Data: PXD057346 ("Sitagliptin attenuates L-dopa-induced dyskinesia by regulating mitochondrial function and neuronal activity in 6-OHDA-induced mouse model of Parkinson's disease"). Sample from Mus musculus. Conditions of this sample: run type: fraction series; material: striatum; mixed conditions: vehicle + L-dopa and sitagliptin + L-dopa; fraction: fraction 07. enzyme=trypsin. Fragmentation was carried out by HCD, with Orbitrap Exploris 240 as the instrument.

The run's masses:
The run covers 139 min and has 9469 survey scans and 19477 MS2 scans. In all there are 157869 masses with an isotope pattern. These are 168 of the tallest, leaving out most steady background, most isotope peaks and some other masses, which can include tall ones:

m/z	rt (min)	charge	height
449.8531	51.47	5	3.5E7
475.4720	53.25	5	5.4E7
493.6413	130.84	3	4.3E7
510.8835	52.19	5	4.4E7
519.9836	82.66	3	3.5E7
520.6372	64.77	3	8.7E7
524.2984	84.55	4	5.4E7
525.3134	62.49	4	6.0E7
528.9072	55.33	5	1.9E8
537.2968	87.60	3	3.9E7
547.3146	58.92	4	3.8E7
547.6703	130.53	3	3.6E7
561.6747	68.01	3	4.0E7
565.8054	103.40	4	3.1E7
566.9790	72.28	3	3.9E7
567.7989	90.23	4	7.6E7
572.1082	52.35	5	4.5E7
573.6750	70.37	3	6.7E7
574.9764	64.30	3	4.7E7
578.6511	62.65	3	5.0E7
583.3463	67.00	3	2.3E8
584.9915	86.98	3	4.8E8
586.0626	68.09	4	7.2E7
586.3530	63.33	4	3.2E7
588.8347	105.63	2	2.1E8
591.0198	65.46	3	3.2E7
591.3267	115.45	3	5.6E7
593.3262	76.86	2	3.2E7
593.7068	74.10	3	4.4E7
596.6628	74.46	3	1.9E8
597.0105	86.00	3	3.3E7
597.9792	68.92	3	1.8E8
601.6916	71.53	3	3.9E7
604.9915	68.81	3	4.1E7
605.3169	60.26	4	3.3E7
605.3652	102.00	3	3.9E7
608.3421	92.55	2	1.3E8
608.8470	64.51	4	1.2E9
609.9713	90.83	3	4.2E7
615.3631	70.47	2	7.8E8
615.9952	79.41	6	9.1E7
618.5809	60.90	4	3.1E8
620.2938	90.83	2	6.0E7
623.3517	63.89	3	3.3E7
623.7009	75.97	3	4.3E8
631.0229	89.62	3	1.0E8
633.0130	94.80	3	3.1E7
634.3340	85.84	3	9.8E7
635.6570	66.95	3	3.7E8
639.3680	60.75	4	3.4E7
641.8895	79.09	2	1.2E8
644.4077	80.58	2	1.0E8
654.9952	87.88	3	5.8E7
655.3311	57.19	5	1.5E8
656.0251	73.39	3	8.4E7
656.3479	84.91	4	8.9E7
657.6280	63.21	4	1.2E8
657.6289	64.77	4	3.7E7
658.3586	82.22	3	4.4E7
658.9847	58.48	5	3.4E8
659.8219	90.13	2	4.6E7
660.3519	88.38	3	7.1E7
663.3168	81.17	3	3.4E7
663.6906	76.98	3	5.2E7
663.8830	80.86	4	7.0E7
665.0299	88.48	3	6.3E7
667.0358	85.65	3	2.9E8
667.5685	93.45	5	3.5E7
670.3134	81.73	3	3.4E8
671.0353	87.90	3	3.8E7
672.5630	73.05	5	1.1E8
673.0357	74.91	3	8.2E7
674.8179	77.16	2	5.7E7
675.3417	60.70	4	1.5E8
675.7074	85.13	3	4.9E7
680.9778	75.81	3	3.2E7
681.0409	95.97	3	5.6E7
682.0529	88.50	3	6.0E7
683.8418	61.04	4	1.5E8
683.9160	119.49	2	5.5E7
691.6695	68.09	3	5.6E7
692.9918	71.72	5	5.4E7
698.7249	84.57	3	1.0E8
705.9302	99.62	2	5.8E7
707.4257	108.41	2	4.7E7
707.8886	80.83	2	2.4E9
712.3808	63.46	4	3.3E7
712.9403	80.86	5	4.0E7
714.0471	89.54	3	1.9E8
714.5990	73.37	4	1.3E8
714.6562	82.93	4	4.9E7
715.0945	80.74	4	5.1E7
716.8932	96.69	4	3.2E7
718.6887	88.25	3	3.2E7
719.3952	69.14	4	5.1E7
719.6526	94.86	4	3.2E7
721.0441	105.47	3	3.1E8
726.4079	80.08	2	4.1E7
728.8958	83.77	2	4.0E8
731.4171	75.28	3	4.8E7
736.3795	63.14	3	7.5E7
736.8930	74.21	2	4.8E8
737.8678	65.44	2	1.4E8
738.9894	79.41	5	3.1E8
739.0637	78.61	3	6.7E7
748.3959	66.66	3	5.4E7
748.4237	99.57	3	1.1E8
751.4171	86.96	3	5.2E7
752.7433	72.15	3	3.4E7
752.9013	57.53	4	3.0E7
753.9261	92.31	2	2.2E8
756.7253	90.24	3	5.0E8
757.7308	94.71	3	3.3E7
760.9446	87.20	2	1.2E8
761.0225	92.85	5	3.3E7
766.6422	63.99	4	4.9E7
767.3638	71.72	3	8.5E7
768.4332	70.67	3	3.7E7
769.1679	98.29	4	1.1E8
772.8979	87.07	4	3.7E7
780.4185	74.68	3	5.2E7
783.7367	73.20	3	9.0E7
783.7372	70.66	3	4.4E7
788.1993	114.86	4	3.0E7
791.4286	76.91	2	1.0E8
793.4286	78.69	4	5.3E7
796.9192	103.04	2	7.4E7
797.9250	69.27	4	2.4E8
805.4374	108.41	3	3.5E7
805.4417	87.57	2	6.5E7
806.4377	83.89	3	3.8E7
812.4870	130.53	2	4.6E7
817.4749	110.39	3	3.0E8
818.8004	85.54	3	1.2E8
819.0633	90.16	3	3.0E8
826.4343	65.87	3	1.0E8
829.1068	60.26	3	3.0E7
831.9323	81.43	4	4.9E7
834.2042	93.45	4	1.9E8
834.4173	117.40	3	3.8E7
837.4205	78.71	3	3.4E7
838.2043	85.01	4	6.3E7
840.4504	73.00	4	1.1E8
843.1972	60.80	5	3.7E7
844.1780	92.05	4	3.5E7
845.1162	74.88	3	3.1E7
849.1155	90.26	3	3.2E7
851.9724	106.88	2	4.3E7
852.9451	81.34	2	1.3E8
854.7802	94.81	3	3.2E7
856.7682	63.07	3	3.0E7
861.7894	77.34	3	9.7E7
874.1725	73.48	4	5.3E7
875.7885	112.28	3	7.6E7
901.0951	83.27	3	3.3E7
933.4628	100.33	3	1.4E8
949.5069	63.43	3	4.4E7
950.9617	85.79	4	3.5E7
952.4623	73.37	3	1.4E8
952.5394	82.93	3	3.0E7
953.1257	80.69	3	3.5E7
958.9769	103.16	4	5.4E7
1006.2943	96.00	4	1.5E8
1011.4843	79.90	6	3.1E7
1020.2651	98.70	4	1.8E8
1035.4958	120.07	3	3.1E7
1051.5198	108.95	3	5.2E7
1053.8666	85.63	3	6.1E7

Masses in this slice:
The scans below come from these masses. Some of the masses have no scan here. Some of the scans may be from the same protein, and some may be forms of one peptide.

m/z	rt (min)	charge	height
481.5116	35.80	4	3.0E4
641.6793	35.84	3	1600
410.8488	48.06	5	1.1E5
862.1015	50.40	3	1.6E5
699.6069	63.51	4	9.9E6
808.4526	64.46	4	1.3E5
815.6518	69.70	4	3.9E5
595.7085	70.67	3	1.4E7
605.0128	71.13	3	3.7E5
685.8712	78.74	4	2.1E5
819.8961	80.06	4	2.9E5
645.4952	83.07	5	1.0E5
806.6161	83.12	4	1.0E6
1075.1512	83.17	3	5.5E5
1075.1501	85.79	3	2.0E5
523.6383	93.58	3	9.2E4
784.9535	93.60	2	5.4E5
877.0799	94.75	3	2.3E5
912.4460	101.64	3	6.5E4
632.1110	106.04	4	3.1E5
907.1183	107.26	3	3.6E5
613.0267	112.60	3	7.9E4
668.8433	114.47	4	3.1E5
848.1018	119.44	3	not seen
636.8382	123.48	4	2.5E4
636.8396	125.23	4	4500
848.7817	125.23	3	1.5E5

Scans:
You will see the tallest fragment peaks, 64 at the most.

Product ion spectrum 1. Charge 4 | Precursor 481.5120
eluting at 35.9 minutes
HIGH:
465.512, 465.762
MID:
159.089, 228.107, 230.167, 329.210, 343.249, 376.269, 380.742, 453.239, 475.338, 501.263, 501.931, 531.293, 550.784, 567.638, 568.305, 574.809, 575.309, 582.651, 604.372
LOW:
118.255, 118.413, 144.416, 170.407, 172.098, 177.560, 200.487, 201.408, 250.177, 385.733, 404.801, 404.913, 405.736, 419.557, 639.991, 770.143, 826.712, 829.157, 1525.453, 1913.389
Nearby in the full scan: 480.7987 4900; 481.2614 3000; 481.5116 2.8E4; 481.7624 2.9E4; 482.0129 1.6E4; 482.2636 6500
Fragment assignments: 376.269 (y1 +K[+229.1629]) | 475.338 (y2 +V) | 604.372 (y3 +E) | 380.742 (y4^2+ +R) | 531.293 (y6^2+ +WD) | 574.809 (y7^2+ +S) | 343.249 (b1 +[+229.1629]-L) | 250.177 (b2^2+ +R) | 465.512 (precursor-CH4SO^4+) | 159.089 (immonium W) | 230.167 (intact tag) | 465.762 (precursor-CH4SO^4+ M+1) | 575.309 (y7^2+ M+1)
Ranked matches:
1. [+229.1629]-LRM[+15.9949]ESWDREVK[+229.1629]: 99%
Protein: NADH dehydrogenase [ubiquinone] 1 beta subcomplex subunit 9 (Ndufb9, Q9CQJ8)

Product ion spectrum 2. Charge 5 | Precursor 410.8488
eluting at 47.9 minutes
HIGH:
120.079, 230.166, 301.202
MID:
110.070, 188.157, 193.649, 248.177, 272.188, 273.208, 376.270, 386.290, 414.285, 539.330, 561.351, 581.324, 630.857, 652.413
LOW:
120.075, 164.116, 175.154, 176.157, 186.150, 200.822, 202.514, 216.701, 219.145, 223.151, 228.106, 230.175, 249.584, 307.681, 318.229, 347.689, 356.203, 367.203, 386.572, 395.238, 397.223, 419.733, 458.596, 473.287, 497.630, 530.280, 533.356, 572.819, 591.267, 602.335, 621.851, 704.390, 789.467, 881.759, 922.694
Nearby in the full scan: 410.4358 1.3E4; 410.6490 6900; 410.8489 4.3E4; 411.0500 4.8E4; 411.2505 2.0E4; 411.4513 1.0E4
Fragment assignments: nothing assigned
Ranked matches: no peptide assigned

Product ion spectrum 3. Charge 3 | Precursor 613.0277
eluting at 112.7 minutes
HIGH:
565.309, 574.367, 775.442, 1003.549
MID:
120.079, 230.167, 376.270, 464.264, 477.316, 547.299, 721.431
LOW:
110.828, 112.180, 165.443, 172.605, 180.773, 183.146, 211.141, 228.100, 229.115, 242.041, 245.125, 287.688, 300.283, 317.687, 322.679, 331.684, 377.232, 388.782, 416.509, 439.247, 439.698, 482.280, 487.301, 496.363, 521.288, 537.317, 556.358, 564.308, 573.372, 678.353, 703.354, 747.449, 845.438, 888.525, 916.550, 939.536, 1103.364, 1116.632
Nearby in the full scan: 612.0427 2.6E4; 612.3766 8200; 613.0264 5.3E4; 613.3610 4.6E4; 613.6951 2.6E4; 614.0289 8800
Fragment assignments: 376.270 (y1 +K[+229.1629]) | 477.316 (y2 +T) | 574.367 (y3 +P) | 287.688 (y3^2+) | 721.431 (y4 +F) | 377.232 (b1 +[+229.1629]-F) | 464.264 (b2 +S) | 565.309 (b3 +T) | 775.442 (b5 +PI) | 888.525 (b6 +L) | 1003.549 (b7 +D) | 1116.632 (b8 +L) | 556.358 (y3-H2O) | 547.299 (b3-H2O) | 537.317 (a3) | 747.449 (a5) | 183.146 (int PI-CO) | 211.141 (int PI) | 229.115 (int LD) | 245.125 (int FP) | 439.247 (int PILD) | 120.079 (immonium F) | 230.167 (intact tag)
Ranked matches:
1. [+229.1629]-FSTPILDLFPTK[+229.1629]: 99%
Protein: Rearranged L-myc fusion sequence (Rlf, A2A7F4)

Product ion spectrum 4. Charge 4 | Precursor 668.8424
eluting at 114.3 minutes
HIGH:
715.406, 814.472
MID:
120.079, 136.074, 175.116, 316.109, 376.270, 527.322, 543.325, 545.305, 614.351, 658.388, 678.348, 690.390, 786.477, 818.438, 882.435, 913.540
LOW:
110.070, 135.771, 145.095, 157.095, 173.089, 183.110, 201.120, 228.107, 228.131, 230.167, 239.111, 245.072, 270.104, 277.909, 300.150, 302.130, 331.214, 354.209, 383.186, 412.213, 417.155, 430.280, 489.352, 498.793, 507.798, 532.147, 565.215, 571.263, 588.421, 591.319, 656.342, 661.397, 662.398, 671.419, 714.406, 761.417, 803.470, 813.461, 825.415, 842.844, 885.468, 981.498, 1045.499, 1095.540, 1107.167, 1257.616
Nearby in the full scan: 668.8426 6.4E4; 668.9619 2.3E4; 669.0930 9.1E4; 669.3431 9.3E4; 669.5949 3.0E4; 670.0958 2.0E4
Fragment assignments: 175.116 (y1 +R) | 591.319 (y5) | 678.348 (y6 +S) | 825.415 (y7 +F) | 882.435 (y8 +G) | 1045.499 (y9 +Y) | 331.214 (b1 +[+229.1629]-T) | 430.280 (b2 +V) | 545.305 (b3 +D) | 658.388 (b4 +I) | 715.406 (b5 +G) | 814.472 (b6 +V) | 913.540 (b7 +V) | 527.322 (y5-CH4SO) | 614.351 (y6-CH4SO) | 761.417 (y7-CH4SO) | 818.438 (y8-CH4SO) | 981.498 (y9-CH4SO) | 1095.540 (y10-CH4SO) | 571.263 (y10-H2O^2+) | 786.477 (a6) | 145.095 (int TA-CO) | 157.095 (int GV) | 173.089 (int TA) | 183.110 (int VT-H2O) | 201.120 (int VT) | 228.131 (int LN) | 245.072 (int ED) | 300.150 (int DAL) | 302.130 (int TAE) | 316.109 (int AED) | 417.155 (int TAED) | 120.079 (immonium F) | 136.074 (immonium Y) | 230.167 (intact tag)
Ranked matches:
1. [+229.1629]-TVDIGVVTAEDALNYGFSGVM[+15.9949]LR: 99%
Protein: NADH dehydrogenase [ubiquinone] iron-sulfur protein 2, mitochondrial (Ndufs2, Q91WD5)

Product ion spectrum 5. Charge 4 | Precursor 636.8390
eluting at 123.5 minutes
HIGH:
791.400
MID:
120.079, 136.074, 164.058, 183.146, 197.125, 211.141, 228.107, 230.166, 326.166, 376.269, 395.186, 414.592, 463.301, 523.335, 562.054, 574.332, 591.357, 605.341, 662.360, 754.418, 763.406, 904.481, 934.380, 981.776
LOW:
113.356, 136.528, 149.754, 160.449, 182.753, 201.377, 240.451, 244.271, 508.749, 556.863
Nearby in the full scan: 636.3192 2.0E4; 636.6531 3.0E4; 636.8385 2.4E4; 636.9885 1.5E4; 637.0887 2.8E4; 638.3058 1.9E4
Fragment assignments: 376.269 (y1 +K[+229.1629]) | 463.301 (y2 +S) | 591.357 (y3 +Q) | 754.418 (y4 +Y) | 605.341 (b3 +[+229.1629]-FLD) | 662.360 (b4 +G) | 791.400 (b5 +E) | 904.481 (b6 +L) | 574.332 (y3-NH3) | 763.406 (a5) | 183.146 (int LP-CO) | 211.141 (int LP) | 326.166 (int PLD) | 120.079 (immonium F) | 136.074 (immonium Y) | 230.166 (intact tag)
Ranked matches:
1. [+229.1629]-FLDGELPLDSFIDVYQSK[+229.1629]: 90%
Protein: Vacuolar protein sorting-associated protein 37B (Vps37b, Q8R0J7)

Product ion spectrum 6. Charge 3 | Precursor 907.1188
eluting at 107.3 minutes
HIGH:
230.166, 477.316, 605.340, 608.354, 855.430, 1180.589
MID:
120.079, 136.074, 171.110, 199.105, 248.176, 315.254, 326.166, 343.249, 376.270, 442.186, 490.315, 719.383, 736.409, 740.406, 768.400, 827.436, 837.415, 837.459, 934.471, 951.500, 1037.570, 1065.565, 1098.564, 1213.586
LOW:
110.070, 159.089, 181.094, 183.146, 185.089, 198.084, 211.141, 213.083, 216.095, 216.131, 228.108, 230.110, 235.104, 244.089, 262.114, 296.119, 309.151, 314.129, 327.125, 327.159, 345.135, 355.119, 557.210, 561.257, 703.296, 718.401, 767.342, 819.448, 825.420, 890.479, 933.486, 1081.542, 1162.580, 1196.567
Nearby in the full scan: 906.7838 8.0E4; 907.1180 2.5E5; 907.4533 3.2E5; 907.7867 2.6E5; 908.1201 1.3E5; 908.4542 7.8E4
Fragment assignments: 376.270 (y1 +K[+229.1629]) | 477.316 (y2 +T) | 608.354 (y3 +M) | 736.409 (y4 +Q) | 837.459 (y5 +T) | 951.500 (y6 +N) | 1098.564 (y7 +F) | 1213.586 (y8 +D) | 343.249 (b1 +[+229.1629]-I) | 490.315 (b2 +F) | 605.340 (b3 +D) | 768.400 (b4 +Y) | 855.430 (b5 +S) | 1065.565 (b7 +PL) | 1180.589 (b8 +D) | 718.401 (y4-H2O) | 719.383 (y4-NH3) | 819.448 (y5-H2O) | 933.486 (y6-H2O) | 1081.542 (y7-NH3) | 1196.567 (y8-NH3) | 837.415 (b5-H2O) | 934.471 (b6-H2O) | 1162.580 (b8-H2O) | 315.254 (a1) | 740.406 (a4) | 827.436 (a5) | 1037.570 (a7) | 171.110 (int PT-CO) | 181.094 (int PT-H2O) | 183.146 (int PL-CO) | 185.089 (int SP) | 198.084 (int NT-H2O) | 199.105 (int PT) | 211.141 (int PL) | 213.083 (int DP) | 216.095 (int NT) | 230.110 (int TQ) | 244.089 (int QD) | 262.114 (int FN) | 296.119 (int DPT-H2O) | 309.151 (int PTQ-H2O) | 314.129 (int DPT) | 326.166 (int PLD) | 327.125 (int TQD-H2O) | 327.159 (int PTQ) | 345.135 (int TQD) | 442.186 (int DPTQ) | 703.296 (int PTQDFN) | 120.079 (immonium F) | 136.074 (immonium Y) | 230.166 (intact tag)
Ranked matches:
1. [+229.1629]-IFDYSPLDPTQDFNTQMTK[+229.1629]: 99%
Protein: Ubiquitin carboxyl-terminal hydrolase 13 (Usp13, Q5BKP2)

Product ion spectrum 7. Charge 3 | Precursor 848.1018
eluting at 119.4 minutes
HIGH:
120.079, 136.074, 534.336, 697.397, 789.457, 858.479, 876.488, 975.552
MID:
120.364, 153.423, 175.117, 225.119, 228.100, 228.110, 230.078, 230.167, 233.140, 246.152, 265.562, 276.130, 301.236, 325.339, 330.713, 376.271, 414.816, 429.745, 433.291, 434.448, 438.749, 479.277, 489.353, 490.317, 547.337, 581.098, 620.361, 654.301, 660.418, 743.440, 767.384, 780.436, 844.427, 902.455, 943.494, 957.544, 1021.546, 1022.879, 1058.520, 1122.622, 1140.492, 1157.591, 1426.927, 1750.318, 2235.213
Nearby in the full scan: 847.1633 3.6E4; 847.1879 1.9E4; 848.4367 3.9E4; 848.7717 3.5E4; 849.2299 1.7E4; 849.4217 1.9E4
Fragment assignments: 376.271 (y1 +K[+229.1629]) | 433.291 (y2 +G) | 534.336 (y3 +T) | 697.397 (y4 +Y) | 844.427 (y5 +M[+15.9949]) | 490.317 (b2 +[+229.1629]-FI) | 547.337 (b3 +G) | 660.418 (b4 +L) | 789.457 (b5 +E) | 876.488 (b6 +S) | 975.552 (b7 +V) | 1122.622 (b8 +F) | 780.436 (y5-CH4SO) | 943.494 (y6-CH4SO) | 1058.520 (y7-CH4SO) | 1157.591 (y8-CH4SO) | 858.479 (b6-H2O) | 957.544 (b7-H2O) | 276.130 (int FQ) | 120.079 (immonium F) | 136.074 (immonium Y) | 230.167 (intact tag)
Ranked matches:
1. [+229.1629]-FIGLESVFQAVDYM[+15.9949]YTGK[+229.1629]: 99%
Protein: Prostaglandin reductase-3 (Ptgr3, Q8BGC4)

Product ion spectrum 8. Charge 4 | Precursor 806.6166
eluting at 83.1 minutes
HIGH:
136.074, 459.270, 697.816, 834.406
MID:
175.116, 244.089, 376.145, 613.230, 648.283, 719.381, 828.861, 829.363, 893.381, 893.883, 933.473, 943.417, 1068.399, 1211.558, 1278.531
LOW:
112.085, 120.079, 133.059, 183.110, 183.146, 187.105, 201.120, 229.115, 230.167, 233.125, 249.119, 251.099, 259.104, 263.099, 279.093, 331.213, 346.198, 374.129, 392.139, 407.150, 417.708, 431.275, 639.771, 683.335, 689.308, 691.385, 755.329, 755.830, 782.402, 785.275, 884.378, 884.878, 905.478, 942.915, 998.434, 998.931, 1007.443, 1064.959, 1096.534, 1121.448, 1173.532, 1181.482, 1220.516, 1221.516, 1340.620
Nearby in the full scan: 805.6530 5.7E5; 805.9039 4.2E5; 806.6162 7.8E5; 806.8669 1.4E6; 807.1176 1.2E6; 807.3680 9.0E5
Fragment assignments: 175.116 (y1 +R) | 613.230 (y4 +C[+57.0215]YD) | 785.275 (y6 +GD) | 648.283 (y11^2+) | 697.816 (y12^2+ +V) | 755.329 (y13^2+ +D) | 828.861 (y14^2+ +F) | 893.381 (y15^2+ +E) | 942.915 (y16^2+ +V) | 331.213 (b1 +[+229.1629]-T) | 459.270 (b2 +Q) | 719.381 (b4 +PY) | 834.406 (b5 +D) | 933.473 (b6 +V) | 1096.534 (b7 +Y) | 1211.558 (b8 +D) | 1068.399 (y9-NH3) | 1181.482 (y10-NH3) | 1278.531 (y11-NH3) | 639.771 (y11-NH3^2+) | 689.308 (y12-NH3^2+) | 884.378 (y15-H2O^2+) | 998.434 (y17-NH3^2+) | 431.275 (a2) | 691.385 (a4) | 905.478 (a6) | 201.120 (int VE-CO) | 229.115 (int VE) | 244.089 (int DQ) | 251.099 (int YD-CO) | 263.099 (int FD) | 279.093 (int YD) | 374.129 (int EFD-H2O) | 376.145 (int PYD) | 392.139 (int EFD) | 407.150 (int YDQ) | 112.085 (immonium R-NH3) | 120.079 (immonium F) | 136.074 (immonium Y) | 230.167 (intact tag) | 755.830 (y13^2+ M+1) | 829.363 (y14^2+ M+1) | 884.878 (y15-H2O^2+ M+1) | 893.883 (y15^2+ M+1) | 943.417 (y16^2+ M+1) | 998.931 (y17-NH3^2+ M+1)
Ranked matches:
1. [+229.1629]-TQPYDVYDQVEFDVPIGSRGDC[+57.0215]YDR: 99%
Protein: NADH dehydrogenase [ubiquinone] iron-sulfur protein 2, mitochondrial (Ndufs2, Q91WD5)

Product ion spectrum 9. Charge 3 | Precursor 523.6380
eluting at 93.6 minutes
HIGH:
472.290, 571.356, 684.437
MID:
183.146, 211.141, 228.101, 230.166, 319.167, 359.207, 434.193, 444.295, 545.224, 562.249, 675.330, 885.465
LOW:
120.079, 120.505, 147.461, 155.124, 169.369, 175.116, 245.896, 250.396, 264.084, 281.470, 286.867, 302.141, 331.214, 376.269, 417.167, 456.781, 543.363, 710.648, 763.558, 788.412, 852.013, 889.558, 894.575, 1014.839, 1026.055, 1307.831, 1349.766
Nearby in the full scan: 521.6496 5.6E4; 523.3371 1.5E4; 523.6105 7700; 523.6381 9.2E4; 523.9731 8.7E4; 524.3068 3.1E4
Fragment assignments: 175.116 (y1 +R) | 319.167 (y3 +GS) | 434.193 (y4 +N[+0.9840]) | 562.249 (y5 +Q) | 675.330 (y6 +I) | 788.412 (y7 +L) | 885.465 (y8 +P) | 359.207 (b1 +[+229.1629]-E) | 472.290 (b2 +L) | 571.356 (b3 +V) | 684.437 (b4 +I) | 894.575 (b6 +PL) | 302.141 (y3-NH3) | 417.167 (y4-NH3) | 545.224 (y5-NH3) | 331.214 (a1) | 444.295 (a2) | 543.363 (a3) | 183.146 (int IP-CO) | 211.141 (int IP) | 230.166 (intact tag)
Ranked matches:
1. [+229.1629]-ELVIPLIQN[+0.9840]GSR: 99%
Protein: G-patch domain and KOW motifs-containing protein (Gpkow, Q56A08)

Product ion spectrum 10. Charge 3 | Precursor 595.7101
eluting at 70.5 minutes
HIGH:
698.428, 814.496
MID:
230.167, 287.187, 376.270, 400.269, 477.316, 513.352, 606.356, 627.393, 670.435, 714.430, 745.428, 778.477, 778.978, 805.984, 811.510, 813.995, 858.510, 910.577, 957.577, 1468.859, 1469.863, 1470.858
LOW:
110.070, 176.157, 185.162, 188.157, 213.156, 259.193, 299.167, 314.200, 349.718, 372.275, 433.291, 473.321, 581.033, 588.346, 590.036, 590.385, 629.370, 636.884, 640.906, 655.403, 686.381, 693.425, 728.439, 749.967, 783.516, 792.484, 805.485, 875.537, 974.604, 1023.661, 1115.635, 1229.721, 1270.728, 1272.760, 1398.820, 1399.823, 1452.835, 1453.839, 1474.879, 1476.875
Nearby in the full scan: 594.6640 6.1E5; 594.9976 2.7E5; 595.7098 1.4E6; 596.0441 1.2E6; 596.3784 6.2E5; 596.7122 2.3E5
Fragment assignments: 376.270 (y1 +K[+229.1629]) | 477.316 (y2 +T) | 606.356 (y3 +E) | 875.537 (y5 +IR) | 974.604 (y6 +V) | 1272.760 (y9 +NAI) | 636.884 (y9^2+) | 693.425 (y10^2+ +L) | 749.967 (y11^2+ +L) | 287.187 (b1 +[+229.1629]-G) | 400.269 (b2 +L) | 513.352 (b3 +L) | 627.393 (b4 +N) | 698.428 (b5 +A) | 811.510 (b6 +I) | 910.577 (b7 +V) | 1023.661 (b8 +I) | 590.385 (b9^2+ +R) | 588.346 (y3-H2O) | 745.428 (y4-NH3) | 858.510 (y5-NH3) | 957.577 (y6-NH3) | 259.193 (a1) | 372.275 (a2) | 670.435 (a5) | 783.516 (a6) | 590.036 (precursor-NH3^3+) | 185.162 (int IV-CO) | 213.156 (int IV) | 299.167 (int LNA) | 230.167 (intact tag)
Ranked matches:
1. [+229.1629]-GLLNAIVIRETK[+229.1629]: 99%
Protein: Ornithine aminotransferase, mitochondrial (Oat, P29758)

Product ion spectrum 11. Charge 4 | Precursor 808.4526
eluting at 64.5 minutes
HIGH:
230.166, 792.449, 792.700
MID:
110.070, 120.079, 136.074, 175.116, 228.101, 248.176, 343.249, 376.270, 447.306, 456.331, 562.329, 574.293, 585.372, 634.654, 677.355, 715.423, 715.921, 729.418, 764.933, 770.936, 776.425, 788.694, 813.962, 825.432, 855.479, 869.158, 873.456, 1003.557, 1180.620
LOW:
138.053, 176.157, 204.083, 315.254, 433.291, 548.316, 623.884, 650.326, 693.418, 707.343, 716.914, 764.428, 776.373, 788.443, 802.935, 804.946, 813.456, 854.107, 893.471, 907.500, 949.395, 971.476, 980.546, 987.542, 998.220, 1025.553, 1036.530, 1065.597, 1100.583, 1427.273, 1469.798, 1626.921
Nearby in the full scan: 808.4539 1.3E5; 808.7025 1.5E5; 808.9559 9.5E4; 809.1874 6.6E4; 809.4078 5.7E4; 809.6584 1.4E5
Fragment assignments: 376.270 (y1 +K[+229.1629]) | 447.306 (y2 +A) | 562.329 (y3 +D) | 677.355 (y4 +D) | 776.425 (y5 +V) | 623.884 (y7^2+ +IK[+229.1629]) | 716.914 (y9^2+ +GE) | 1626.921 (y11 +PP) | 813.962 (y11^2+) | 343.249 (b1 +[+229.1629]-I) | 456.331 (b2 +I) | 585.372 (b3 +E) | 873.456 (b5 +QC[+57.0215]) | 1100.583 (b7 +LN) | 729.418 (b8^2+ +K[+229.1629]) | 802.935 (b9^2+ +M[+15.9949]) | 315.254 (a1) | 792.449 (precursor-CH4SO^4+) | 230.166 (intact tag) | 792.700 (precursor-CH4SO^4+ M+1)
Ranked matches:
1. [+229.1629]-IIEQC[+57.0215]LNK[+229.1629]M[+15.9949]PPGEIK[+229.1629]VDDAK[+229.1629]: 99%
Protein: NADH dehydrogenase [ubiquinone] iron-sulfur protein 2, mitochondrial (Ndufs2, Q91WD5)

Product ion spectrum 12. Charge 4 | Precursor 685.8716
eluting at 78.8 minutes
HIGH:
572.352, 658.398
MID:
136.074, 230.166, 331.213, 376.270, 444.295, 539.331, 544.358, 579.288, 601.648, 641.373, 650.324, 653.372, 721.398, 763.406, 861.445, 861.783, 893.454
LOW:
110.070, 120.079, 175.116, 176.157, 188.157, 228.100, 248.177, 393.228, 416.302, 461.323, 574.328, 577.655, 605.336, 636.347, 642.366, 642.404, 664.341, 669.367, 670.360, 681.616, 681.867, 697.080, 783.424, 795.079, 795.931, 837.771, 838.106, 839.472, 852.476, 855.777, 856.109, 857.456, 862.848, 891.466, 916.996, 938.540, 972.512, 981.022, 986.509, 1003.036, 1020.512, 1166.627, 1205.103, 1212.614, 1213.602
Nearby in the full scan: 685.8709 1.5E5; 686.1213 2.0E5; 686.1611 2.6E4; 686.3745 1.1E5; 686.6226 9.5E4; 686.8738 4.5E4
Fragment assignments: 376.270 (y1 +K[+229.1629]) | 539.331 (y2 +Y) | 653.372 (y3 +N) | 839.472 (y5 +SV) | 938.540 (y6 +V) | 605.336 (y8^2+ +RD) | 574.328 (y12^3+) | 721.398 (y16^3+) | 783.424 (y18^3+ +AD) | 393.228 (b1 +[+229.1629]-Y) | 579.288 (b3 +AD) | 650.324 (b4 +A) | 763.406 (b5 +L) | 891.466 (b6 +Q) | 1020.512 (b7 +E) | 601.648 (b13^3+) | 636.347 (y3-NH3) | 795.931 (y11-NH3^2+) | 852.476 (y12-NH3^2+) | 916.996 (y13-NH3^2+) | 981.022 (y14-NH3^2+) | 893.454 (b13-NH3^2+) | 986.509 (b15-NH3^2+) | 681.616 (precursor-NH3^4+) | 136.074 (immonium Y) | 230.166 (intact tag) | 681.867 (precursor-NH3^4+ M+1)
Ranked matches:
1. [+229.1629]-YADALQEIIRERDVSVNYK[+229.1629]: 99%
Protein: Sulfide:quinone oxidoreductase, mitochondrial (Sqor, Q9R112)

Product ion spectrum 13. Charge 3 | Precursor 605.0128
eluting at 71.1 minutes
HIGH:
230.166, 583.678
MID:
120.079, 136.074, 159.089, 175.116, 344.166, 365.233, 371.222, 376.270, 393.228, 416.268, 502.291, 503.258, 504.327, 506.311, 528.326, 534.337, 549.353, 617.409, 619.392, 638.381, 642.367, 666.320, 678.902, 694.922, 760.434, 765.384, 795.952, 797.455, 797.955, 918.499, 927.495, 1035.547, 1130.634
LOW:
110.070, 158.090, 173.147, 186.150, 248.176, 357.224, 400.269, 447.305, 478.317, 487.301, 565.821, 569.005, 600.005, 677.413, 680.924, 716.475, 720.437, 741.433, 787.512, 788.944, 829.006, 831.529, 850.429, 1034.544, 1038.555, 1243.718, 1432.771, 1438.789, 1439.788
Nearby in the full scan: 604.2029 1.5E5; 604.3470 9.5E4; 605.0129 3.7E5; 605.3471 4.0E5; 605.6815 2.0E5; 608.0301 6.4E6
Fragment assignments: 175.116 (y1 +R) | 831.529 (y4 +K[+229.1629]LW) | 416.268 (y4^2+) | 393.228 (b1 +[+229.1629]-Y) | 506.311 (b2 +L) | 619.392 (b3 +L) | 720.437 (b4 +T) | 158.090 (y1-NH3) | 344.166 (y2-NH3) | 1130.634 (y7-CH4SO) | 1243.718 (y8-CH4SO) | 918.499 (b6-CH4SO) | 365.233 (a1) | 478.317 (a2) | 583.678 (precursor-CH4SO^3+) | 136.074 (immonium Y) | 159.089 (immonium W) | 230.166 (intact tag)
Ranked matches:
1. [+229.1629]-YLLTM[+15.9949]DK[+229.1629]LWR: 99%
Protein: SUMO-activating enzyme subunit 2 (Uba2, Q9Z1F9)

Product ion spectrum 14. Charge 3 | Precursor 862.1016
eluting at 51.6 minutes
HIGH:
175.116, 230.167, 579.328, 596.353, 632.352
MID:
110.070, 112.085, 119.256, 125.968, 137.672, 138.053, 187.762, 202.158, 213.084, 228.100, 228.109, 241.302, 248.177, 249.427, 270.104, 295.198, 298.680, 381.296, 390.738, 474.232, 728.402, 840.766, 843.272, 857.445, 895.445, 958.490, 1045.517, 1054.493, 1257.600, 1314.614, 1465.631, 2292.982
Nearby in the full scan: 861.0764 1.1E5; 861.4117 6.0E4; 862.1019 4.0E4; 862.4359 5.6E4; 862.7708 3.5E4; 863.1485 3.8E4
Fragment assignments: 175.116 (y1 +R) | 596.353 (y5) | 298.680 (y5^2+) | 390.738 (y7^2+ +AL) | 728.402 (b4) | 857.445 (b5 +E) | 958.490 (b6 +T) | 1045.517 (b7 +S) | 1257.600 (b9 +PD) | 1314.614 (b10 +G) | 579.328 (y5-NH3) | 840.766 (precursor-CH4SO^3+) | 270.104 (int PDG) | 112.085 (immonium R-NH3) | 230.167 (intact tag)
Ranked matches:
1. [+229.1629]-QLQEETSPDGIM[+15.9949]TEALPPARR: 90%
Protein: NADH dehydrogenase [ubiquinone] 1 beta subcomplex subunit 9 (Ndufb9, Q9CQJ8)

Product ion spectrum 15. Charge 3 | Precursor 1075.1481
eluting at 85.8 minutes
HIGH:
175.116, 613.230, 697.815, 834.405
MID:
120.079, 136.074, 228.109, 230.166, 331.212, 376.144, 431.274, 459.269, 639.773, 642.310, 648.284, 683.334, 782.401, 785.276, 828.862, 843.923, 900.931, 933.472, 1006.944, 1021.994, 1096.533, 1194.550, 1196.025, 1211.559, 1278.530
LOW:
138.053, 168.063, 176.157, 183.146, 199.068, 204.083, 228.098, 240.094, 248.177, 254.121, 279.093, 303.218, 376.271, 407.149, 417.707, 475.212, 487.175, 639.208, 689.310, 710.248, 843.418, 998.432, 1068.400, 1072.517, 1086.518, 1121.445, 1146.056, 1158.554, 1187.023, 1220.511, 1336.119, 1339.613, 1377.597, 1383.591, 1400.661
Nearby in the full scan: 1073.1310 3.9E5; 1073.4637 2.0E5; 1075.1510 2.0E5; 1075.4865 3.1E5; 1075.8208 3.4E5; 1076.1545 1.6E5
Same neutral mass as scan 8, in a different charge state, but 3 min later. Recurring here: that scan's b7, b8, y1, y4, y6, y11^2+, y12^2+ and y14^2+.
Fragment assignments: 175.116 (y1 +R) | 613.230 (y4 +C[+57.0215]YD) | 785.276 (y6 +GD) | 648.284 (y11^2+) | 697.815 (y12^2+ +V) | 828.862 (y14^2+ +FD) | 1006.944 (y17^2+ +QVE) | 331.212 (b1 +[+229.1629]-T) | 459.269 (b2 +Q) | 834.405 (b5 +PYD) | 933.472 (b6 +V) | 1096.533 (b7 +Y) | 1211.559 (b8 +D) | 1339.613 (b9 +Q) | 710.248 (y5-H2O) | 1068.400 (y9-NH3) | 1278.530 (y11-NH3) | 639.773 (y11-NH3^2+) | 1377.597 (y12-NH3) | 689.310 (y12-NH3^2+) | 998.432 (y17-NH3^2+) | 303.218 (a1) | 431.274 (a2) | 279.093 (int YD) | 376.144 (int PYD) | 407.149 (int YDQ) | 475.212 (int PYDV) | 120.079 (immonium F) | 136.074 (immonium Y) | 230.166 (intact tag)
Ranked matches:
1. [+229.1629]-TQPYDVYDQVEFDVPIGSRGDC[+57.0215]YDR: 99%
Protein: NADH dehydrogenase [ubiquinone] iron-sulfur protein 2, mitochondrial (Ndufs2, Q91WD5)

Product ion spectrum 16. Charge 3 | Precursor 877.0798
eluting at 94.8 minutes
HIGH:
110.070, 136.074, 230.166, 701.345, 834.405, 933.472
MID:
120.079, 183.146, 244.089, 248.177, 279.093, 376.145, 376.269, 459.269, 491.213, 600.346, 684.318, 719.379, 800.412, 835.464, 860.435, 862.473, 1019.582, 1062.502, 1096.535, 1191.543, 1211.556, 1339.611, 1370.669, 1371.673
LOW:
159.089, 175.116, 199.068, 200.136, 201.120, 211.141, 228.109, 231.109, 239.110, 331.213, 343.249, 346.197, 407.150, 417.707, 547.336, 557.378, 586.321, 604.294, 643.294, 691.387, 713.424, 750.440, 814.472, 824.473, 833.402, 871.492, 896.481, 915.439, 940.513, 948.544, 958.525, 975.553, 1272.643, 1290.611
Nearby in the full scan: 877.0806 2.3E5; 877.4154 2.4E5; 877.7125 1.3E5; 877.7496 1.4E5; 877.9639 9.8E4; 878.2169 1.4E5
Against scan 15, the neutral mass is about 594.20 Da lighter. Shared peaks include that scan's b1, b2, b5, b6, b7, b8 and b9.
Fragment assignments: 491.213 (y5) | 604.294 (y6 +I) | 701.345 (y7 +P) | 800.412 (y8 +V) | 915.439 (y9 +D) | 1062.502 (y10 +F) | 1191.543 (y11 +E) | 1290.611 (y12 +V) | 331.213 (b1 +[+229.1629]-T) | 459.269 (b2 +Q) | 719.379 (b4 +PY) | 834.405 (b5 +D) | 933.472 (b6 +V) | 1096.535 (b7 +Y) | 1211.556 (b8 +D) | 1339.611 (b9 +Q) | 684.318 (y7-NH3) | 691.387 (a4) | 183.146 (int PI-CO) | 211.141 (int PI) | 244.089 (int DQ) | 279.093 (int YD) | 376.145 (int PYD) | 407.150 (int YDQ) | 120.079 (immonium F) | 136.074 (immonium Y) | 230.166 (intact tag)
Ranked matches:
1. [+229.1629]-TQPYDVYDQVEFDVPIGSRGD: 99%
Protein: NADH dehydrogenase [ubiquinone] iron-sulfur protein 2, mitochondrial (Ndufs2, Q91WD5)

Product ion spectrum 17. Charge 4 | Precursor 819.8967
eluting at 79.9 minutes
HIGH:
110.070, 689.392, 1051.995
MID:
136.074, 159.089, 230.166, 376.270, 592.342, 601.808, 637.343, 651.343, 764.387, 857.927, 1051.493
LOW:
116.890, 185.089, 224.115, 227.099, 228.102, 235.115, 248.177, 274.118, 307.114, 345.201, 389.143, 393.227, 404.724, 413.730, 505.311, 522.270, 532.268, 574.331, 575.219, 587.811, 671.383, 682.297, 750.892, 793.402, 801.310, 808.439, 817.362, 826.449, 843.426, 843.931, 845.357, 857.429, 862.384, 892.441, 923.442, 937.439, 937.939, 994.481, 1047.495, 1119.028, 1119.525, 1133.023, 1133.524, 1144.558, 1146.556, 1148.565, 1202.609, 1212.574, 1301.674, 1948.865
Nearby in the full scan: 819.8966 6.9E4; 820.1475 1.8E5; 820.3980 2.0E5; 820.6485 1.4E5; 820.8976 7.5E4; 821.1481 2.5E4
Fragment assignments: 376.270 (y1 +K[+229.1629]) | 505.311 (y2 +E) | 592.342 (y3 +S) | 689.392 (y4 +P) | 345.201 (y4^2+) | 826.449 (y5 +H) | 413.730 (y5^2+) | 393.227 (b1 +[+229.1629]-Y) | 522.270 (b2 +E) | 682.297 (b3 +C[+57.0215]) | 845.357 (b4 +Y) | 1202.609 (b5 +K[+229.1629]) | 601.808 (b5^2+) | 1301.674 (b6 +V) | 651.343 (b6^2+) | 764.387 (b8^2+ +PE) | 857.429 (b9^2+ +W) | 937.439 (b10^2+ +C[+57.0215]) | 1051.493 (b12^2+ +LD) | 1133.023 (b13^2+ +Y) | 574.331 (y3-H2O) | 671.383 (y4-H2O) | 808.439 (y5-H2O) | 404.724 (y5-H2O^2+) | 817.362 (a4) | 185.089 (int PS) | 227.099 (int PE) | 235.115 (int HP) | 274.118 (int C[+57.0215]L) | 389.143 (int C[+57.0215]LD) | 575.219 (int WC[+57.0215]LD) | 801.310 (int PEWC[+57.0215]LD) | 110.070 (immonium H) | 136.074 (immonium Y) | 159.089 (immonium W) | 230.166 (intact tag) | 857.927 (b9^2+ M+1) | 937.939 (b10^2+ M+1) | 1133.524 (b13^2+ M+1)
Ranked matches:
1. [+229.1629]-YEC[+57.0215]YK[+229.1629]VPEWC[+57.0215]LDYWHPSEK[+229.1629]: 99%
Protein: NADH dehydrogenase [ubiquinone] 1 beta subcomplex subunit 9 (Ndufb9, Q9CQJ8)

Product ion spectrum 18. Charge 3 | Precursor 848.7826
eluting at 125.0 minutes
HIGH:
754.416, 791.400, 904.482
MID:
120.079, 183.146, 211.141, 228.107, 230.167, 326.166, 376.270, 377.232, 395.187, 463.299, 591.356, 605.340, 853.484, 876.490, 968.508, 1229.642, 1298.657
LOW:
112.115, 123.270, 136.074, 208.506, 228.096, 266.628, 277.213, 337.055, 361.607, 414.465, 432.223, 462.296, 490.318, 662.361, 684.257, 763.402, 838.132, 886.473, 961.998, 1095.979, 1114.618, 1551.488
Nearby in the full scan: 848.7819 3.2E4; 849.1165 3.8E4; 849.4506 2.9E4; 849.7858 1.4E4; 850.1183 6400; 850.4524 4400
The same neutral mass as scan 5, at another charge, but 2 min later. The peaks in common include that scan's b3, b4, b5, b6, y1, y2, y3 and y4.
Fragment assignments: 376.270 (y1 +K[+229.1629]) | 463.299 (y2 +S) | 591.356 (y3 +Q) | 754.416 (y4 +Y) | 853.484 (y5 +V) | 968.508 (y6 +D) | 377.232 (b1 +[+229.1629]-F) | 490.318 (b2 +L) | 605.340 (b3 +D) | 662.361 (b4 +G) | 791.400 (b5 +E) | 904.482 (b6 +L) | 1114.618 (b8 +PL) | 1229.642 (b9 +D) | 763.402 (y11-H2O^2+) | 886.473 (b6-H2O) | 1298.657 (b10-H2O) | 876.490 (a6) | 183.146 (int LP-CO) | 211.141 (int LP) | 326.166 (int PLD) | 120.079 (immonium F) | 136.074 (immonium Y) | 230.167 (intact tag)
Ranked matches:
1. [+229.1629]-FLDGELPLDSFIDVYQSK[+229.1629]: 99%
Protein: Vacuolar protein sorting-associated protein 37B (Vps37b, Q8R0J7)

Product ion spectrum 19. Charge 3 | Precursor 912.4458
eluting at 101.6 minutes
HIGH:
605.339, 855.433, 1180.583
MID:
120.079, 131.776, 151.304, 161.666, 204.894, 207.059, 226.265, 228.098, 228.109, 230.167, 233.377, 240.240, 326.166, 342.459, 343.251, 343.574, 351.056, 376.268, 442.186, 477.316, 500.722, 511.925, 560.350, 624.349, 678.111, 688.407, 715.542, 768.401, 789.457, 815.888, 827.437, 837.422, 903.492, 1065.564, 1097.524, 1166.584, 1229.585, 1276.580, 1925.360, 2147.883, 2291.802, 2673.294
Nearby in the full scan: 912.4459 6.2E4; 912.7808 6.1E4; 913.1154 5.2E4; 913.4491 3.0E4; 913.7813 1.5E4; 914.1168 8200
Compared with scan 6, the neutral mass is about 15.98 Da heavier. The peaks in common include that scan's b1, b3, b4, b5, b7, b8, y1 and y2. Shifted by that mass: scan 6's y3 to 624.349, y8 to 1229.585.
Fragment assignments: 376.268 (y1 +K[+229.1629]) | 477.316 (y2 +T) | 624.349 (y3 +M[+15.9949]) | 1229.585 (y8) | 343.251 (b1 +[+229.1629]-I) | 605.339 (b3 +FD) | 768.401 (b4 +Y) | 855.433 (b5 +S) | 1065.564 (b7 +PL) | 1180.583 (b8 +D) | 560.350 (y3-CH4SO) | 688.407 (y4-CH4SO) | 789.457 (y5-CH4SO) | 903.492 (y6-CH4SO) | 1097.524 (y7-NH3) | 837.422 (b5-H2O) | 827.437 (a5) | 326.166 (int PLD) | 442.186 (int DPTQ) | 120.079 (immonium F) | 230.167 (intact tag)
Ranked matches:
1. [+229.1629]-IFDYSPLDPTQDFNTQM[+15.9949]TK[+229.1629]: 90%
Protein: Ubiquitin carboxyl-terminal hydrolase 13 (Usp13, Q5BKP2)

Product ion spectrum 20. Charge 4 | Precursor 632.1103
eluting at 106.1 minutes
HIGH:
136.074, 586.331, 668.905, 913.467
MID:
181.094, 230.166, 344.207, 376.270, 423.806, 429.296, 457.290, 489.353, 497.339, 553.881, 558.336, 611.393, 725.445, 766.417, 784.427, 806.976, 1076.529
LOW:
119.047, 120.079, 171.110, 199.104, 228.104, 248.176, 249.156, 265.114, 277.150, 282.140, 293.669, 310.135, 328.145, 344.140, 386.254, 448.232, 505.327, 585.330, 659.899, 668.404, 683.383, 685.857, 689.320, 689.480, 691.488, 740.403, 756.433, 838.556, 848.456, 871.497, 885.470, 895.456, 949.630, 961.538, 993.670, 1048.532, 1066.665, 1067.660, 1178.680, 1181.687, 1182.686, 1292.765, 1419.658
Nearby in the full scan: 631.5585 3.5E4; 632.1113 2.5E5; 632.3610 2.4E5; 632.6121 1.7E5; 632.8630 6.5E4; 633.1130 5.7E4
Fragment assignments: 376.270 (y1 +K[+229.1629]) | 489.353 (y2 +L) | 423.806 (y3^2+ +K[+229.1629]) | 993.670 (y4 +F) | 497.339 (y4^2+) | 553.881 (y5^2+ +L) | 611.393 (y6^2+ +D) | 668.905 (y7^2+ +D) | 725.445 (y8^2+ +I) | 806.976 (y9^2+ +Y) | 871.497 (y10^2+ +E) | 344.207 (b1 +[+229.1629]-N) | 457.290 (b2 +I) | 586.331 (b3 +E) | 683.383 (b4 +P) | 784.427 (b5 +T) | 913.467 (b6 +E) | 1076.529 (b7 +Y) | 1419.658 (b10 +IDD) | 659.899 (y7-H2O^2+) | 961.538 (y12-H2O^2+) | 766.417 (b5-H2O) | 895.456 (b6-H2O) | 429.296 (a2) | 558.336 (a3) | 756.433 (a5) | 885.470 (a6) | 1048.532 (a7) | 171.110 (int PT-CO) | 181.094 (int PT-H2O) | 199.104 (int PT) | 249.156 (int YI-CO) | 277.150 (int YI) | 310.135 (int EPT-H2O) | 328.145 (int EPT) | 344.140 (int IDD) | 505.327 (int FK[+229.1629]) | 120.079 (immonium F) | 136.074 (immonium Y) | 230.166 (intact tag)
Ranked matches:
1. [+229.1629]-NIEPTEYIDDLFK[+229.1629]LK[+229.1629]: 99%
Protein: Rap guanine nucleotide exchange factor 2 (Rapgef2, Q8CHG7)

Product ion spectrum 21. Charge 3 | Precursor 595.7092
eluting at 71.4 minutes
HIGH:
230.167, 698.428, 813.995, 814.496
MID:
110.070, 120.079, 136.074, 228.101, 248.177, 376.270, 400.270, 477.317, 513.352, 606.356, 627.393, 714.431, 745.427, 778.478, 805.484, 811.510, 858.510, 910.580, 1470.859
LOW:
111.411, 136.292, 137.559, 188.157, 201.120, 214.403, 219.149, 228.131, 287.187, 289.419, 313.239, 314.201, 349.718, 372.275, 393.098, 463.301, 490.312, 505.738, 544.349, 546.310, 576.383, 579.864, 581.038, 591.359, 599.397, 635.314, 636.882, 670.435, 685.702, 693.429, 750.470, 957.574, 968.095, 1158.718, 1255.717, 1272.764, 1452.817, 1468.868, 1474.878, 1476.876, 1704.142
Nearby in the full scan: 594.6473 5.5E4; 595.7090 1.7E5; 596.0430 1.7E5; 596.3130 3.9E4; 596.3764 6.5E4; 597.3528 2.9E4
The same precursor as scan 10. Recurring here: scan 10's b6, b7, y1, y2, y3, y9, y9^2+ and y10^2+.
Fragment assignments: 376.270 (y1 +K[+229.1629]) | 477.317 (y2 +T) | 606.356 (y3 +E) | 544.349 (y7^2+) | 1158.718 (y8 +A) | 579.864 (y8^2+) | 1272.764 (y9 +N) | 636.882 (y9^2+) | 693.429 (y10^2+ +L) | 287.187 (b1 +[+229.1629]-G) | 400.270 (b2 +L) | 513.352 (b3 +L) | 627.393 (b4 +N) | 698.428 (b5 +A) | 811.510 (b6 +I) | 910.580 (b7 +V) | 745.427 (y4-NH3) | 858.510 (y5-NH3) | 957.574 (y6-NH3) | 372.275 (a2) | 599.397 (a4) | 670.435 (a5) | 230.167 (intact tag)
Ranked matches:
1. [+229.1629]-GLLNAIVIRETK[+229.1629]: 99%
Protein: Ornithine aminotransferase, mitochondrial (Oat, P29758)

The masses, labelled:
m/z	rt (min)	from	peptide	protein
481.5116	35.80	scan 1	[+229.1629]-LRM[+15.9949]ESWDREVK[+229.1629]	Ndufb9
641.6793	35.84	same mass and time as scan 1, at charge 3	[+229.1629]-LRM[+15.9949]ESWDREVK[+229.1629]	Ndufb9
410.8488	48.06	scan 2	unassigned	-
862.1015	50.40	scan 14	[+229.1629]-QLQEETSPDGIM[+15.9949]TEALPPARR	Ndufb9
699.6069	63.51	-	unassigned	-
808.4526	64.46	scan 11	[+229.1629]-IIEQC[+57.0215]LNK[+229.1629]M[+15.9949]PPGEIK[+229.1629]VDDAK[+229.1629]	Ndufs2
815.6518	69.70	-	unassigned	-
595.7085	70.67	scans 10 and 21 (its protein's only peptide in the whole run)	[+229.1629]-GLLNAIVIRETK[+229.1629]	Oat (rests on one peptide)
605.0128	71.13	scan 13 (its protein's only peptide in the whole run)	[+229.1629]-YLLTM[+15.9949]DK[+229.1629]LWR	Uba2 (rests on one peptide)
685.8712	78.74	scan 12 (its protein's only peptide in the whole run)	[+229.1629]-YADALQEIIRERDVSVNYK[+229.1629]	Sqor (rests on one peptide)
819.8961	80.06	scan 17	[+229.1629]-YEC[+57.0215]YK[+229.1629]VPEWC[+57.0215]LDYWHPSEK[+229.1629]	Ndufb9
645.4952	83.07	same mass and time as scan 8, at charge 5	[+229.1629]-TQPYDVYDQVEFDVPIGSRGDC[+57.0215]YDR	Ndufs2
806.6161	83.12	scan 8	[+229.1629]-TQPYDVYDQVEFDVPIGSRGDC[+57.0215]YDR	Ndufs2
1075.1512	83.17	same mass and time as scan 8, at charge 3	[+229.1629]-TQPYDVYDQVEFDVPIGSRGDC[+57.0215]YDR	Ndufs2
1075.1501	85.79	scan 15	[+229.1629]-TQPYDVYDQVEFDVPIGSRGDC[+57.0215]YDR	Ndufs2
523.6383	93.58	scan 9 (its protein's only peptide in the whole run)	[+229.1629]-ELVIPLIQN[+0.9840]GSR	Gpkow (rests on one peptide)
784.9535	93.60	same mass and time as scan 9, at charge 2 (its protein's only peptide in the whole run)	[+229.1629]-ELVIPLIQN[+0.9840]GSR	Gpkow (rests on one peptide)
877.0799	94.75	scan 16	[+229.1629]-TQPYDVYDQVEFDVPIGSRGD	Ndufs2
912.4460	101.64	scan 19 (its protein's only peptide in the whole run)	[+229.1629]-IFDYSPLDPTQDFNTQM[+15.9949]TK[+229.1629]	Usp13 (rests on one peptide)
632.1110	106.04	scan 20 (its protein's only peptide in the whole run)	[+229.1629]-NIEPTEYIDDLFK[+229.1629]LK[+229.1629]	Rapgef2 (rests on one peptide)
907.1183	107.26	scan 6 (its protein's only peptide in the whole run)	[+229.1629]-IFDYSPLDPTQDFNTQMTK[+229.1629]	Usp13 (rests on one peptide)
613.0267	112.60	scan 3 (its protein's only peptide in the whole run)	[+229.1629]-FSTPILDLFPTK[+229.1629]	Rlf (rests on one peptide)
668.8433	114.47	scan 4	[+229.1629]-TVDIGVVTAEDALNYGFSGVM[+15.9949]LR	Ndufs2
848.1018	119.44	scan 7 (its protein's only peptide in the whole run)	[+229.1629]-FIGLESVFQAVDYM[+15.9949]YTGK[+229.1629]	Ptgr3 (rests on one peptide)
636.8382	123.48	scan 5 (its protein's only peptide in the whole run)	[+229.1629]-FLDGELPLDSFIDVYQSK[+229.1629]	Vps37b (rests on one peptide)
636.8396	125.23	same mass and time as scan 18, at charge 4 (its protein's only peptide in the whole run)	[+229.1629]-FLDGELPLDSFIDVYQSK[+229.1629]	Vps37b (rests on one peptide)
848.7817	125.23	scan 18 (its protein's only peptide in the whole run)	[+229.1629]-FLDGELPLDSFIDVYQSK[+229.1629]	Vps37b (rests on one peptide)

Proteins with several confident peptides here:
- Scans 1, 14 and 17: 3 peptides of NADH dehydrogenase [ubiquinone] 1 beta subcomplex subunit 9 (Ndufb9, Q9CQJ8). These scans cover residues 94-112 and 128-159 of its 179 residues.
- Scans 4, 8, 11, 15 and 16: 4 peptides of NADH dehydrogenase [ubiquinone] iron-sulfur protein 2, mitochondrial (Ndufs2, Q91WD5). These scans cover residues 272-294, 305-329 and 343-362 of its 463 residues.